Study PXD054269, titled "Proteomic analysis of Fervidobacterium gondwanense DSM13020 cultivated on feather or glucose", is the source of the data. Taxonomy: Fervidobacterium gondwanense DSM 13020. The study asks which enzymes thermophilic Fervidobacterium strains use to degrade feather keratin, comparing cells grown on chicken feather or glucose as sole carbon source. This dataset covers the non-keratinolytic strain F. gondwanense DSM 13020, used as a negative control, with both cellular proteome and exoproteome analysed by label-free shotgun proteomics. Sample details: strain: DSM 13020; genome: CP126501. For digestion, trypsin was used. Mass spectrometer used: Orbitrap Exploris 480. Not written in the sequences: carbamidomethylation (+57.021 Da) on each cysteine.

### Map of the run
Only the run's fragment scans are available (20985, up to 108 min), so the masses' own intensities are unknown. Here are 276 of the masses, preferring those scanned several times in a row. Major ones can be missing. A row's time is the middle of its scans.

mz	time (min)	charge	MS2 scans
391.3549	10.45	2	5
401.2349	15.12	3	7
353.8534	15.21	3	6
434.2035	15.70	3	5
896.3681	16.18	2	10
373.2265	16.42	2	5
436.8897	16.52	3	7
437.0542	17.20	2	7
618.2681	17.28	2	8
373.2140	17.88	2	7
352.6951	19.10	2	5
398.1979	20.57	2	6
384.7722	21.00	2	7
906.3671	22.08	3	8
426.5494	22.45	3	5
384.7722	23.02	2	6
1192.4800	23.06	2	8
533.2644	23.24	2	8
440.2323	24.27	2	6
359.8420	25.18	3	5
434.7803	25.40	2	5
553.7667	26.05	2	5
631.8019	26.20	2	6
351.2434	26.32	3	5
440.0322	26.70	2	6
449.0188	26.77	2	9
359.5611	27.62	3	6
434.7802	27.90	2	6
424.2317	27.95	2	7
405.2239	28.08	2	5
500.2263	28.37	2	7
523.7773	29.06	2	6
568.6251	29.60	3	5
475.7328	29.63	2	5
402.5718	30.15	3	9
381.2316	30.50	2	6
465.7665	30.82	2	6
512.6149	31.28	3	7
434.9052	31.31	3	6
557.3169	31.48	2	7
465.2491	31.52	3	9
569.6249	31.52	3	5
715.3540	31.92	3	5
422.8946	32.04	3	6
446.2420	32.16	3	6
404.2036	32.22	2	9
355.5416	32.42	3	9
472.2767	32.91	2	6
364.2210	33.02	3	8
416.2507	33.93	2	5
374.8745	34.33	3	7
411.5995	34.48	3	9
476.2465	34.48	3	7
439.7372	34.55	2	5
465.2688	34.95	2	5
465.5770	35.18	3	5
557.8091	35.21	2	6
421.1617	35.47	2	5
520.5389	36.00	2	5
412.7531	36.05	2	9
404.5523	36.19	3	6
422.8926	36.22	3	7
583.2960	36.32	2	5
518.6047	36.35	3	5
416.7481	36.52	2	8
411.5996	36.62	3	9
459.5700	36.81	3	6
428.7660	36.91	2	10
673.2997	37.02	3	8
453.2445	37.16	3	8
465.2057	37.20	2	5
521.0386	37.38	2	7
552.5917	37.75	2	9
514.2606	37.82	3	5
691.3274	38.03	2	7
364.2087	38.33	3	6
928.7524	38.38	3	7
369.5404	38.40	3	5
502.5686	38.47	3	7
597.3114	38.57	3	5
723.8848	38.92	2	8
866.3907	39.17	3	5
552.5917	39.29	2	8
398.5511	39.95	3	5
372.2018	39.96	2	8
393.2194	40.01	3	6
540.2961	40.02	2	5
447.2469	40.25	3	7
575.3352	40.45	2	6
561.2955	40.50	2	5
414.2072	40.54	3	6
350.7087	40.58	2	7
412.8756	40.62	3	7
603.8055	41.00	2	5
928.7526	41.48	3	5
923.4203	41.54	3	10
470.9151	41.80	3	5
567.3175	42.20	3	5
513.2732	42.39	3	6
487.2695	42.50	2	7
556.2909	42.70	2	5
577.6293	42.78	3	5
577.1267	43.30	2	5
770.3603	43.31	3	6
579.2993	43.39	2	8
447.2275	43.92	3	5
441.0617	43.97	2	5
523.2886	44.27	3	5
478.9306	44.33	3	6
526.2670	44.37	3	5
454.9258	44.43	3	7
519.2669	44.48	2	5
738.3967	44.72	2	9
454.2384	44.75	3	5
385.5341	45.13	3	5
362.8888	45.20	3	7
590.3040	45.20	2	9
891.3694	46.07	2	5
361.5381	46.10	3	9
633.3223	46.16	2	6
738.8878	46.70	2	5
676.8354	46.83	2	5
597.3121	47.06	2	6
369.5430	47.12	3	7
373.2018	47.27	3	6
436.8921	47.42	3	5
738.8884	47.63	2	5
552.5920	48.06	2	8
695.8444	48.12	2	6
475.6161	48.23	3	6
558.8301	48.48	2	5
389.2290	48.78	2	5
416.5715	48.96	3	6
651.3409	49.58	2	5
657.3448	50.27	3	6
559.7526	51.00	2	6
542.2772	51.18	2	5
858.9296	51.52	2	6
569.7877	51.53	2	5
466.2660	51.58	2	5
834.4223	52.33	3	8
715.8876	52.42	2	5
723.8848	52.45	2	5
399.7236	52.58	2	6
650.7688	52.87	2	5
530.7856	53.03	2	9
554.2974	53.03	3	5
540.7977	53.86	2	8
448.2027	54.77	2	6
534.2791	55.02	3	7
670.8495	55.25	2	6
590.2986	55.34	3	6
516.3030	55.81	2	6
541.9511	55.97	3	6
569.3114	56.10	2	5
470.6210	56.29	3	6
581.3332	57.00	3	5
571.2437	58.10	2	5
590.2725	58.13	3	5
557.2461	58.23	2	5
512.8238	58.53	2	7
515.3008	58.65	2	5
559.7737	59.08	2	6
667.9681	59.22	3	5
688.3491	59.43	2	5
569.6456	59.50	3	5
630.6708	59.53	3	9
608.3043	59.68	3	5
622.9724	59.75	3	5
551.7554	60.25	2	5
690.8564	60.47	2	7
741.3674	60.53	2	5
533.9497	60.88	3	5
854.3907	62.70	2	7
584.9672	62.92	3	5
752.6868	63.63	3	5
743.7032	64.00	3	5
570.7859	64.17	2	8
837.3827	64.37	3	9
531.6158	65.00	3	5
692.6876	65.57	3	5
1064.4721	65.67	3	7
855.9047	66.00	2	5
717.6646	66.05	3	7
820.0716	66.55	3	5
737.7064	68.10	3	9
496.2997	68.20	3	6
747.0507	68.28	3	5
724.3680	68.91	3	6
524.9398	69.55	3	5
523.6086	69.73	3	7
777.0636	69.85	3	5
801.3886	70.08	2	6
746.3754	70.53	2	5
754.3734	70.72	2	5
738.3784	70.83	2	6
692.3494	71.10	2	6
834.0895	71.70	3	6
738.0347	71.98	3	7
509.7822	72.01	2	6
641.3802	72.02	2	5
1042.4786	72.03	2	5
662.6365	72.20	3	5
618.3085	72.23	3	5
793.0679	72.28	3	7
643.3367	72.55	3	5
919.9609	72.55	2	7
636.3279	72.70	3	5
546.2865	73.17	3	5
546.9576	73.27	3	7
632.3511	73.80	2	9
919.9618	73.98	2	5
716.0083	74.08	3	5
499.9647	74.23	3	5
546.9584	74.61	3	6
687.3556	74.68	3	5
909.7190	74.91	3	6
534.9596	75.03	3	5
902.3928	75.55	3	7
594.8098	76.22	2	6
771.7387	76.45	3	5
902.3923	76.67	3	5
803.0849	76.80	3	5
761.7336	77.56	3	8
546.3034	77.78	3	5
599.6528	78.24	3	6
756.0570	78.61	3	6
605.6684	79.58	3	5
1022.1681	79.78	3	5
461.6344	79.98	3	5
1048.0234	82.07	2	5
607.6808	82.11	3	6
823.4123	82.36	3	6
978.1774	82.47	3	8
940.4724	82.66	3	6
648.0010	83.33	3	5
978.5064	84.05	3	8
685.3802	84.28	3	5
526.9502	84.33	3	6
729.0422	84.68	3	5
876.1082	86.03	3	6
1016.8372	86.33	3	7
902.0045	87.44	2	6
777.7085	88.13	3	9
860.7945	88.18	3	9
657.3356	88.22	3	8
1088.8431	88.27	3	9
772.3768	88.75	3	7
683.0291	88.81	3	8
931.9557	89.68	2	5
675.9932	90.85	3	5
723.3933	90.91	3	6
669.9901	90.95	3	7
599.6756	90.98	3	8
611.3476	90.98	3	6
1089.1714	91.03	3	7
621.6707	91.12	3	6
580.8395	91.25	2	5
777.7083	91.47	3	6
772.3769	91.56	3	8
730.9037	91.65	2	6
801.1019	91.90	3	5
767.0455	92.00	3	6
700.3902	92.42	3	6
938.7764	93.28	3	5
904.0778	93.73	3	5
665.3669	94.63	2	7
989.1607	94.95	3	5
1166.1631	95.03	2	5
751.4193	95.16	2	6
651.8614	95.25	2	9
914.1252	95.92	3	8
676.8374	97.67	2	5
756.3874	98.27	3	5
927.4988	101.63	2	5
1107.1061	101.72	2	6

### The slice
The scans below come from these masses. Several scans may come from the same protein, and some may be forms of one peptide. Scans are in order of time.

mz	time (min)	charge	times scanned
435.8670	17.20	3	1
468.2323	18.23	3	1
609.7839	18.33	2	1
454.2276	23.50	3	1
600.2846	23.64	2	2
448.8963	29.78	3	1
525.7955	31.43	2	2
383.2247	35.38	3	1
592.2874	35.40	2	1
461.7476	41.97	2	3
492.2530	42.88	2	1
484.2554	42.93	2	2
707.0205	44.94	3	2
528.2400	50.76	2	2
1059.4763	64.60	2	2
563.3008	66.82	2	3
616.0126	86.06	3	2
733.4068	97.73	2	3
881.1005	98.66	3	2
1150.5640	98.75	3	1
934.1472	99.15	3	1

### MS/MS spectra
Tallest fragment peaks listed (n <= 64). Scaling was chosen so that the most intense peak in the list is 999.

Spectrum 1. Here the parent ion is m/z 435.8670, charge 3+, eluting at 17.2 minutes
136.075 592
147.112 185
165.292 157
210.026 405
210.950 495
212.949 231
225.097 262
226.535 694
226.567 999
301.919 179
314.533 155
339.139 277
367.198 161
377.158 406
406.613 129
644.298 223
What each peak is:
- y1 +K, 147.112
- y3 +GY, 367.198
- y5 +YN, 644.298
- b2 +SH, 225.097
- b3 +N, 339.139
- immonium Y, 136.075
Call: SHNPPEYNGYK (prob. 99%)
Source protein: Phosphoglucomutase (SAMN02745226_01092, A0A1M7SMK2)

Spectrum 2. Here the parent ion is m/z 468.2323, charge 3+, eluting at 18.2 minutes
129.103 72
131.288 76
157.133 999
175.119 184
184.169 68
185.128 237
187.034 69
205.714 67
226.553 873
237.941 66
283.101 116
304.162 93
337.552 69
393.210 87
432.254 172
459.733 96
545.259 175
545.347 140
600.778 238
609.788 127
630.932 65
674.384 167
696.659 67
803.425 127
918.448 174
What each peak is:
- y1 +R, 175.119
- y2 +E, 304.162
- y3 +K, 432.254
- y4 +I, 545.347
- y5 +E, 674.384
- y6 +E, 803.425
- y7 +D, 918.448
- y7^2, 459.733
- y9^2 +GN, 545.259
- y10^2 +E, 609.788
- b2 +AI, 185.128
- y6-18^2, 393.210
- y10-18^2, 600.778
- a2, 157.133
Call: AIEGNDEEIKER (prob. 99%)
Source protein: Phosphoglucomutase (SAMN02745226_01092, A0A1M7SMK2)

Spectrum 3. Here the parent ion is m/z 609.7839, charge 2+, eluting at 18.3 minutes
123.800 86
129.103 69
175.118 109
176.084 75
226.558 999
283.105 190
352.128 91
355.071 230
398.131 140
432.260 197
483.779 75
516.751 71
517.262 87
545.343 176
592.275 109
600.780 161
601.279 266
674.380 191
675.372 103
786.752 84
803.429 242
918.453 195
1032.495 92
Relative to scan 2, this peptide measures about 184.12 Da lighter. Recurring here: that scan's y1, y3, y4, y5, y6 and y7.
What each peak is:
- y1 +R, 175.118
- y3 +KE, 432.260
- y4 +I, 545.343
- y5 +E, 674.380
- y6 +E, 803.429
- y7 +D, 918.453
- y8 +N, 1032.495
- y8^2, 516.751
- b3-18, 283.105
- b4-18, 398.131
- prec-18^2, 600.780
- prec-17^2, 601.279
Call: EGNDEEIKER (prob. 99%)
Source protein: Phosphoglucomutase (SAMN02745226_01092, A0A1M7SMK2)

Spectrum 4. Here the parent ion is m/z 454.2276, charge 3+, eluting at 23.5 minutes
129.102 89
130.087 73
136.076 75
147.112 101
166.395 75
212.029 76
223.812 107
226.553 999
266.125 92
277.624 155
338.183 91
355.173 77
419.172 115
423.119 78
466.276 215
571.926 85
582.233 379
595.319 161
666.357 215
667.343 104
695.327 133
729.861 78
What each peak is:
- y1 +K, 147.112
- y3 +YR, 466.276
- y4 +E, 595.319
- y5 +A, 666.357
- b3 +M[+15.9949]RD, 419.172
- b4 +Y, 582.233
- y1-18, 129.102
- y1-17, 130.087
- b3-64, 355.173
- immonium Y, 136.076
Call: M[+15.9949]RDYLAEYRK (prob. 99%)
Source protein: Phosphoglucomutase (SAMN02745226_01092, A0A1M7SMK2)

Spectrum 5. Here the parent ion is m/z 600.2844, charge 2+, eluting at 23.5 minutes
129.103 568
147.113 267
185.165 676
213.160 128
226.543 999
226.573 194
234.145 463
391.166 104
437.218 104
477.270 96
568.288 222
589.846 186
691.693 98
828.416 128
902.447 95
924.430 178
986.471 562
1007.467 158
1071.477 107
What each peak is:
- y1 +K, 147.113
- y2 +S, 234.145
- y8, 924.430
- y9 +M[+15.9949], 1071.477
- b3 +KM[+15.9949]D, 391.166
- y1-18, 129.103
- y9-64, 1007.467
- prec-64^2, 568.288
Call: KM[+15.9949]DFDEAISK (prob. 99%)
Source protein: Phosphoglucomutase (SAMN02745226_01092, A0A1M7SMK2)

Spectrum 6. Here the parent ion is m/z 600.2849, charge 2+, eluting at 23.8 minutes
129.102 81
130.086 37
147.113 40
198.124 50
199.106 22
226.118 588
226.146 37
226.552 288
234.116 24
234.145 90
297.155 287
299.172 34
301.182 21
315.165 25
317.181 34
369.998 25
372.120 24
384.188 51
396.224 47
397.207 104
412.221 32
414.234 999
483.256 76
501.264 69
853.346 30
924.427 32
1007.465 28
Same precursor as scan 5 and at about the same time. The peaks in common include scan 5's y1, y2 and y8.
What each peak is:
- y1 +K, 147.113
- y2 +S, 234.145
- y8, 924.427
- b7, 853.346
- y1-18, 129.102
- y1-17, 130.086
- y9-64, 1007.465
Call: KM[+15.9949]DFDEAISK (prob. 90%)
Source protein: Phosphoglucomutase (SAMN02745226_01092, A0A1M7SMK2)

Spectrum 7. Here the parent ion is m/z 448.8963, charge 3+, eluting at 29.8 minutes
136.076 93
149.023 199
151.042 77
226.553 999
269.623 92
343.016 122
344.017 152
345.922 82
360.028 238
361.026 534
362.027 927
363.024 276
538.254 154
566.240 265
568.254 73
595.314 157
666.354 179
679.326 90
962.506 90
Against scan 4, the neutral mass is about 15.99 Da lighter. The peaks in common include that scan's y4 and y5. Moved by the same mass: scan 4's b4 to 566.240.
What each peak is:
- y4, 595.314
- y5 +A, 666.354
- b4, 566.240
- b5 +L, 679.326
- immonium Y, 136.076
Call: MRDYLAEYRK (prob. 90%)
Source protein: Phosphoglucomutase (SAMN02745226_01092, A0A1M7SMK2)

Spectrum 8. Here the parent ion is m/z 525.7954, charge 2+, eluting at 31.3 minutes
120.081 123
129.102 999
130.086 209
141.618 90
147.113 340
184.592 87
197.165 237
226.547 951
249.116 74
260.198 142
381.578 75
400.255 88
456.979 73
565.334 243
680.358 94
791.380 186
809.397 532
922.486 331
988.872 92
What each peak is:
- y1 +K, 147.113
- y2 +I, 260.198
- y5 +FGT, 565.334
- y6 +D, 680.358
- y7 +E, 809.397
- y8 +I, 922.486
- b7, 791.380
- y1-18, 129.102
- y1-17, 130.086
- y4-18, 400.255
- immonium F, 120.081
Call: KIEDFGTIK (prob. 99%)
Source protein: Phosphoglucomutase (SAMN02745226_01092, A0A1M7SMK2)

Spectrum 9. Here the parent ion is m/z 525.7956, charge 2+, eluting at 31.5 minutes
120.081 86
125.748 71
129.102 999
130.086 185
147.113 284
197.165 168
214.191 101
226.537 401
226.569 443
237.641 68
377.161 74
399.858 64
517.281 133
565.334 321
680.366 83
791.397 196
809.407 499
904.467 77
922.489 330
The same precursor as scan 8 and at about the same time. Shared peaks include that scan's b7, y1, y5, y6, y7 and y8.
What each peak is:
- y1 +K, 147.113
- y5, 565.334
- y6 +D, 680.366
- y7 +E, 809.407
- y8 +I, 922.489
- b7, 791.397
- b8 +I, 904.467
- y1-18, 129.102
- y1-17, 130.086
- a2, 214.191
- prec-17^2, 517.281
- immonium F, 120.081
Call: KIEDFGTIK (prob. 99%)
Source protein: Phosphoglucomutase (SAMN02745226_01092, A0A1M7SMK2)

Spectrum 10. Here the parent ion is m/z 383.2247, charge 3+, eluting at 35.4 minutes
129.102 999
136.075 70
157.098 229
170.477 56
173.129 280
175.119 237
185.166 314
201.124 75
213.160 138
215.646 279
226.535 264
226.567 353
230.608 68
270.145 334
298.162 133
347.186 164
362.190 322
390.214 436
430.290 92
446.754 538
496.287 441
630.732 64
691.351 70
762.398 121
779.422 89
What each peak is:
- y1 +R, 175.119
- y3 +VR, 430.290
- y3^2, 215.646
- y6 +AYD, 779.422
- y6^2, 390.214
- y7^2 +I, 446.754
- y8^2 +V, 496.287
- b2 +GV, 157.098
- y5-17, 691.351
- y6-17, 762.398
- a2, 129.102
- internal VI-28, 185.166
- internal VI, 213.160
- immonium Y, 136.075
Call: GVVIAYDVRR (prob. 99%)
Source protein: Phosphoglucomutase (SAMN02745226_01092, A0A1M7SMK2)

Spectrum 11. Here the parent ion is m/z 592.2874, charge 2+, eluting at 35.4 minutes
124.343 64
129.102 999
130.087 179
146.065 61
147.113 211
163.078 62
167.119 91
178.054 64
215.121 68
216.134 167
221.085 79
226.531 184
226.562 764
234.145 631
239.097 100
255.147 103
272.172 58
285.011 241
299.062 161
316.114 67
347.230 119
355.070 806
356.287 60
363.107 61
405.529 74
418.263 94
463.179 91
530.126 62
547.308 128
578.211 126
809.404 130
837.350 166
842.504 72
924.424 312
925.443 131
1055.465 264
Relative to scan 5, this peptide measures about 15.99 Da lighter. Shared peaks include that scan's y1, y2 and y8. Shifted by that mass: that scan's y9 to 1055.465.
What each peak is:
- y1 +K, 147.113
- y2 +S, 234.145
- y3 +I, 347.230
- y4 +A, 418.263
- y5 +E, 547.308
- y7 +FD, 809.404
- y8 +D, 924.424
- y9 +M, 1055.465
- b7, 837.350
- y1-18, 129.102
- y1-17, 130.087
- y2-18, 216.134
- internal DEA, 316.114
- internal FDEA, 463.179
Call: KMDFDEAISK (prob. 99%)
Source protein: Phosphoglucomutase (SAMN02745226_01092, A0A1M7SMK2)

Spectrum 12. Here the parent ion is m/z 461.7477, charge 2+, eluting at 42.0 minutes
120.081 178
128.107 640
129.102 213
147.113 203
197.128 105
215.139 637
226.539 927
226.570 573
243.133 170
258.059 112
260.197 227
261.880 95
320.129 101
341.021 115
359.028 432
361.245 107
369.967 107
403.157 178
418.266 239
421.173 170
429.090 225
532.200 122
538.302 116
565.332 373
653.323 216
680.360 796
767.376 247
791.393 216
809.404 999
Relative to scan 8, this peptide measures about 128.10 Da lighter. Shared peaks include that scan's y1, y2, y5, y6 and y7.
What each peak is:
- y1 +K, 147.113
- y2 +I, 260.197
- y3 +T, 361.245
- y4 +G, 418.266
- y5 +F, 565.332
- y6 +D, 680.360
- y7 +E, 809.404
- b2 +IE, 243.133
- y1-18, 129.102
- y7-18, 791.393
- a2, 215.139
- internal DFGT, 421.173
- immonium F, 120.081
Call: IEDFGTIK (prob. 99%)
Source protein: Phosphoglucomutase (SAMN02745226_01092, A0A1M7SMK2)

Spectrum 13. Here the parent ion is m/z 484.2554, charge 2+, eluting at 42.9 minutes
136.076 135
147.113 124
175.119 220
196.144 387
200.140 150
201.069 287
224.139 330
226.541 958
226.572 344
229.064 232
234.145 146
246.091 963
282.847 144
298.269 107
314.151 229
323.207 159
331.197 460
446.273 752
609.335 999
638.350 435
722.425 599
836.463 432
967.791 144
What each peak is:
- y1 +R, 175.119
- y4 +TVA, 446.273
- y5 +Y, 609.335
- y6 +I, 722.425
- y7 +N, 836.463
- b2 +MN, 246.091
- b2-17, 229.064
- immonium Y, 136.076
Call: MNIYTVAR (prob. 99%)
Source protein: Phosphoglucomutase (SAMN02745226_01092, A0A1M7SMK2)

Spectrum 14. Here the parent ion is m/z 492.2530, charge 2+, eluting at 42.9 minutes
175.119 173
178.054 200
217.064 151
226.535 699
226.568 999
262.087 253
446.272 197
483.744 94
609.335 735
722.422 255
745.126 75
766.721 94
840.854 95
Compared with scan 13, this peptide measures about 16.00 Da heavier. The peaks in common include that scan's y1, y4, y5 and y6. Shifted by that mass: that scan's b2 to 262.087.
What each peak is:
- y1 +R, 175.119
- y4 +TVA, 446.272
- y5 +Y, 609.335
- y6 +I, 722.422
- b2 +M[+15.9949]N, 262.087
- prec-17^2, 483.744
Call: M[+15.9949]NIYTVAR (prob. 99%)
Source protein: Phosphoglucomutase (SAMN02745226_01092, A0A1M7SMK2)

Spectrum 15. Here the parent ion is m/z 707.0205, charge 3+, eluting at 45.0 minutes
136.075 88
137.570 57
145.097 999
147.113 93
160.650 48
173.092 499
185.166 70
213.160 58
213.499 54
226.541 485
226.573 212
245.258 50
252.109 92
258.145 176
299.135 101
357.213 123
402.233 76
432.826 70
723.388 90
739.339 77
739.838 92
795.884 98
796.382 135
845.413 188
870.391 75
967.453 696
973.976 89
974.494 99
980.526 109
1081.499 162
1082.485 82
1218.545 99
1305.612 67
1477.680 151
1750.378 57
What each peak is:
- y1 +K, 147.113
- y7, 870.391
- y8 +P, 967.453
- y9 +N, 1081.499
- y10 +H, 1218.545
- y11 +S, 1305.612
- y13 +TA, 1477.680
- y13^2, 739.339
- y14^2 +I, 795.884
- y15^2 +V, 845.413
- y18^2 +SGI, 973.976
- b2 +TA, 173.092
- b4-18, 299.135
- a2, 145.097
- internal IV-28, 185.166
- internal IV, 213.160
- internal HN, 252.109
- internal SGI, 258.145
- internal SGIV, 357.213
- immonium Y, 136.075
- y13^2 M+1, 739.838
- y14^2 M+1, 796.382
Call: TASGIVITASHNPPEYNGYK (prob. 99%)
Source protein: Phosphoglucomutase (SAMN02745226_01092, A0A1M7SMK2)

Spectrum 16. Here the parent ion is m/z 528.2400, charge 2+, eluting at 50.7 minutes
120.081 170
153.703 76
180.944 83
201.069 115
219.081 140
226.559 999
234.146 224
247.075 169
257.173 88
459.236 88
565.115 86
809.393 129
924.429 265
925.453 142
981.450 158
Relative to scan 11, the neutral mass is about 128.09 Da lighter. Shared peaks include scan 11's y2, y7 and y8.
What each peak is:
- y2 +SK, 234.146
- y7, 809.393
- y8 +D, 924.429
- b2 +MD, 247.075
- a2, 219.081
- immonium F, 120.081
Call: MDFDEAISK (prob. 90%)
Source protein: Phosphoglucomutase (SAMN02745226_01092, A0A1M7SMK2)

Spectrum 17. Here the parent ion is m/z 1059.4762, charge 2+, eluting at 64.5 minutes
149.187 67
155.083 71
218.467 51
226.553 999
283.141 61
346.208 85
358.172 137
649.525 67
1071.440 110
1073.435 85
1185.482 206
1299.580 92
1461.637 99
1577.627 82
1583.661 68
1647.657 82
What each peak is:
- y3 +AQK, 346.208
- y9, 1071.440
- y10 +N, 1185.482
- y12 +YI, 1461.637
- b4, 358.172
- b2-18, 155.083
- b3-18, 283.141
Call: ATQGLADYINSCGEEYAQK (prob. 90%)
Source protein: Phosphoglucomutase (SAMN02745226_01092, A0A1M7SMK2)

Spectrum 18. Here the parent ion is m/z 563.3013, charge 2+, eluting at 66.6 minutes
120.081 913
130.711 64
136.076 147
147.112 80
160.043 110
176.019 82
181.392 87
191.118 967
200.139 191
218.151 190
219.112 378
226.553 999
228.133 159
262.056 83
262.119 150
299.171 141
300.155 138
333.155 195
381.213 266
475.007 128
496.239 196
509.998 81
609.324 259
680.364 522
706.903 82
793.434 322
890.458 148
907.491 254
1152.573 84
What each peak is:
- y1 +K, 147.112
- y2 +A, 218.151
- y3 +Y, 381.213
- y4 +D, 496.239
- y5 +L, 609.324
- y6 +A, 680.364
- y8 +NL, 907.491
- b2 +AF, 219.112
- b3 +N, 333.155
- y2-18, 200.139
- a2, 191.118
- internal NL, 228.133
- internal FN, 262.119
- internal NLA, 299.171
- internal ALD, 300.155
- immonium F, 120.081
- immonium Y, 136.076
Call: AFNLALDYAK (prob. 99%)
Source protein: Phosphoglucomutase (SAMN02745226_01092, A0A1M7SMK2)

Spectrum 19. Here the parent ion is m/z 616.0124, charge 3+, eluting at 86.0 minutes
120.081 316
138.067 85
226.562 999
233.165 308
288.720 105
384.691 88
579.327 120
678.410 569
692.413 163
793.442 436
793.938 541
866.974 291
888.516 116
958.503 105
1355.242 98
What each peak is:
- y5, 579.327
- y6 +L, 692.413
- y12^2, 678.410
- y14^2 +DD, 793.442
- y15^2 +F, 866.974
- b8, 958.503
- a2, 233.165
- immonium F, 120.081
- y14^2 M+1, 793.938
Call: LFDDIRPTPVLSFAVR (prob. 90%)
Source protein: Phosphoglucomutase (SAMN02745226_01092, A0A1M7SMK2)

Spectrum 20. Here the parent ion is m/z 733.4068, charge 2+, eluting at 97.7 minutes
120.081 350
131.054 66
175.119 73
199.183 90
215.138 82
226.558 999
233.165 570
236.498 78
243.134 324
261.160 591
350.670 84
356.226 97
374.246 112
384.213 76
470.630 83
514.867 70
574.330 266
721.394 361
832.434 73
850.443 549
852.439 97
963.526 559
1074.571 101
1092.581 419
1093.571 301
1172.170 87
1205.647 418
What each peak is:
- y1 +R, 175.119
- y6, 574.330
- y7 +F, 721.394
- y8 +E, 850.443
- y9 +L, 963.526
- y10 +E, 1092.581
- y11 +L, 1205.647
- b2 +FL, 261.160
- b3 +L, 374.246
- y8-18, 832.434
- y10-18, 1074.571
- b3-18, 356.226
- a2, 233.165
- internal LE-28, 215.138
- internal LE, 243.134
- immonium F, 120.081
Call: FLLELEFGTAGLR (prob. 99%)
Source protein: Phosphoglucomutase (SAMN02745226_01092, A0A1M7SMK2)

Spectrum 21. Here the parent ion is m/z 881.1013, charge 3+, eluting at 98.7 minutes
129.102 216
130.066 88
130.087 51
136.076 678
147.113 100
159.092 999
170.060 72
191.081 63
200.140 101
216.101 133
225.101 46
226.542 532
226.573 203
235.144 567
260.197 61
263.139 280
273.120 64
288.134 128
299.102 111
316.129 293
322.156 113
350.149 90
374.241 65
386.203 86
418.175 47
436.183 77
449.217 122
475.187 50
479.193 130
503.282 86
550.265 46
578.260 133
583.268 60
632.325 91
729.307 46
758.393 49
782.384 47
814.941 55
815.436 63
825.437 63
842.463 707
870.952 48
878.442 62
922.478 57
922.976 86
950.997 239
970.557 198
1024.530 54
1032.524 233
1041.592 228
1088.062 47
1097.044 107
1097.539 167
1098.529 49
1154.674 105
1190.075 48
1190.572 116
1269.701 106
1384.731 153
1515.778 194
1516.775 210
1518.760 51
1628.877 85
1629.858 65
What each peak is:
- y1 +K, 147.113
- y2 +I, 260.197
- y3 +N, 374.241
- y4 +E, 503.282
- y5 +E, 632.325
- y7 +PI, 842.463
- y8 +K, 970.557
- y9 +A, 1041.592
- y10 +I, 1154.674
- y11 +D, 1269.701
- y12 +D, 1384.731
- y13 +M, 1515.778
- y13^2, 758.393
- y14 +I, 1628.877
- y14^2, 814.941
- y16^2 +SQ, 922.478
- y17^2 +G, 950.997
- y18^2 +Y, 1032.524
- y19^2 +E, 1097.044
- y20^2 +W, 1190.075
- b2 +VY, 263.139
- b3 +W, 449.217
- b4 +E, 578.260
- y1-18, 129.102
- y1-17, 130.087
- y7-17, 825.437
- a2, 235.144
- a4, 550.265
- internal AK, 200.140
- internal GSQ, 273.120
- internal WE-28, 288.134
- internal WE, 316.129
- internal YW-28, 322.156
- internal YW, 350.149
- internal GSQI, 386.203
- internal YGSQ, 436.183
- internal IMDD, 475.187
- internal YWE, 479.193
- immonium Y, 136.076
- immonium W, 159.092
- y14^2 M+1, 815.436
- y16^2 M+1, 922.976
- y19^2 M+1, 1097.539
- y20^2 M+1, 1190.572
- y13 M+1, 1516.775
Call: VYWEYGSQIMDDIAKPIEENIK (prob. 99%)
Source protein: Phosphoglucomutase (SAMN02745226_01092, A0A1M7SMK2)

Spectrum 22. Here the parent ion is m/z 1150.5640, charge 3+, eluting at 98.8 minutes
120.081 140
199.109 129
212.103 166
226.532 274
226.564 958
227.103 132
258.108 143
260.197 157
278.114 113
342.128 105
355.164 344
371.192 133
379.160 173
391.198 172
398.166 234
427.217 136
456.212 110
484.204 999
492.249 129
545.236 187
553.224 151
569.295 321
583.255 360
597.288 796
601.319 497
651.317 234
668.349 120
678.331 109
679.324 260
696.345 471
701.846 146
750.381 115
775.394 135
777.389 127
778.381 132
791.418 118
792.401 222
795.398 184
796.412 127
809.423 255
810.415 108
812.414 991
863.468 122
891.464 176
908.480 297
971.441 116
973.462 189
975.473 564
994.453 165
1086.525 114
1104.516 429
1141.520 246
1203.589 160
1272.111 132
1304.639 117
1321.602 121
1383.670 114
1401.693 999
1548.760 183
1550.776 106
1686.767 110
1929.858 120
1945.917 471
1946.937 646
What each peak is:
- y2 +LK, 260.197
- y5 +PED, 601.319
- y7 +PN, 812.414
- y8 +Y, 975.473
- y9 +E, 1104.516
- y10 +V, 1203.589
- y11 +T, 1304.639
- y12 +P, 1401.693
- y13 +F, 1548.760
- y17, 1945.917
- y17^2, 973.462
- b5, 583.255
- b7 +II, 809.423
- b8 +V, 908.480
- y12-18, 1383.670
- b6-18, 678.331
- b8-17, 891.464
- internal PT, 199.109
- internal PN, 212.103
- internal PE, 227.103
- internal EQ, 258.108
- internal NY, 278.114
- internal PED, 342.128
- internal PEQ, 355.164
- internal QEI, 371.192
- internal TNY, 379.160
- internal NYI, 391.198
- internal PNGE, 398.166
- internal PTVE, 427.217
- internal PEQE, 484.204
- internal TNYI, 492.249
- internal PNGEF, 545.236
- internal PNPED, 553.224
- internal PEQEI, 597.288
- immonium F, 120.081
- y17 M+1, 1946.937
Call: GFTNYIIVPEQEIPNGEFPTVEYPNPEDLK (prob. 90%)
Source protein: Phosphoglucomutase (SAMN02745226_01092, A0A1M7SMK2)

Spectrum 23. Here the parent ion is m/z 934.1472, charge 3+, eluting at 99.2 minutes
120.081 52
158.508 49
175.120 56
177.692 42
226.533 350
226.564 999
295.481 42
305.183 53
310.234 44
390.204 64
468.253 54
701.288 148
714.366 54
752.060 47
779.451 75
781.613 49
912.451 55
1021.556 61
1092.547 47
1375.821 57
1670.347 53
What each peak is:
- y1 +R, 175.120
- y3 +SQ, 390.204
- y6 +YLL, 779.451
- y8 +IE, 1021.556
- y12, 1375.821
- b6, 701.288
Call: HN[+0.9840]GEYVPLNGNQTGALLIEYLLSQR (prob. 30%)
Source protein: Phosphoglucomutase (SAMN02745226_01092, A0A1M7SMK2), if the peptide is right

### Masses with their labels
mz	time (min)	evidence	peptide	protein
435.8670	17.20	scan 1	SHNPPEYNGYK	Phosphoglucomutase (A0A1M7SMK2)
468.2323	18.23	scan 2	AIEGNDEEIKER	Phosphoglucomutase (A0A1M7SMK2)
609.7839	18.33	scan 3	EGNDEEIKER	Phosphoglucomutase (A0A1M7SMK2)
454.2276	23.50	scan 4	M[+15.9949]RDYLAEYRK	Phosphoglucomutase (A0A1M7SMK2)
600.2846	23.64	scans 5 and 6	KM[+15.9949]DFDEAISK	Phosphoglucomutase (A0A1M7SMK2)
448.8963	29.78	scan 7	MRDYLAEYRK	Phosphoglucomutase (A0A1M7SMK2)
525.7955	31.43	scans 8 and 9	KIEDFGTIK	Phosphoglucomutase (A0A1M7SMK2)
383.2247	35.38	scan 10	GVVIAYDVRR	Phosphoglucomutase (A0A1M7SMK2)
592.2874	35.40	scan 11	KMDFDEAISK	Phosphoglucomutase (A0A1M7SMK2)
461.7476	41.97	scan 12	IEDFGTIK	Phosphoglucomutase (A0A1M7SMK2)
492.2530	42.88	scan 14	M[+15.9949]NIYTVAR	Phosphoglucomutase (A0A1M7SMK2)
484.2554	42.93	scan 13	MNIYTVAR	Phosphoglucomutase (A0A1M7SMK2)
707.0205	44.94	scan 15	TASGIVITASHNPPEYNGYK	Phosphoglucomutase (A0A1M7SMK2)
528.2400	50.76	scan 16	MDFDEAISK	Phosphoglucomutase (A0A1M7SMK2)
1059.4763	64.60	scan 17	ATQGLADYINSCGEEYAQK	Phosphoglucomutase (A0A1M7SMK2)
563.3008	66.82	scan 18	AFNLALDYAK	Phosphoglucomutase (A0A1M7SMK2)
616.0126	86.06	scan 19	LFDDIRPTPVLSFAVR	Phosphoglucomutase (A0A1M7SMK2)
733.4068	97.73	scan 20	FLLELEFGTAGLR	Phosphoglucomutase (A0A1M7SMK2)
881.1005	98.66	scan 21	VYWEYGSQIMDDIAKPIEENIK	Phosphoglucomutase (A0A1M7SMK2)
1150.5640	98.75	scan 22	GFTNYIIVPEQEIPNGEFPTVEYPNPEDLK	Phosphoglucomutase (A0A1M7SMK2)
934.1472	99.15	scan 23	HN[+0.9840]GEYVPLNGNQTGALLIEYLLSQR (only a guess)	Phosphoglucomutase (A0A1M7SMK2), if the peptide is right

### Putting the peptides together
- Scans 1, 2, 3, 4, 5, 6, 7, 8, 9, 10, 11, 12, 13, 14, 15, 16, 17, 18, 19, 20, 21 and 22: 17 peptides of Phosphoglucomutase (SAMN02745226_01092, A0A1M7SMK2). These scans cover residues 1-10, 27-51, 61-97, 119-134, 138-198 and 252-291 of its 573 residues. Scan 23 may belong here too.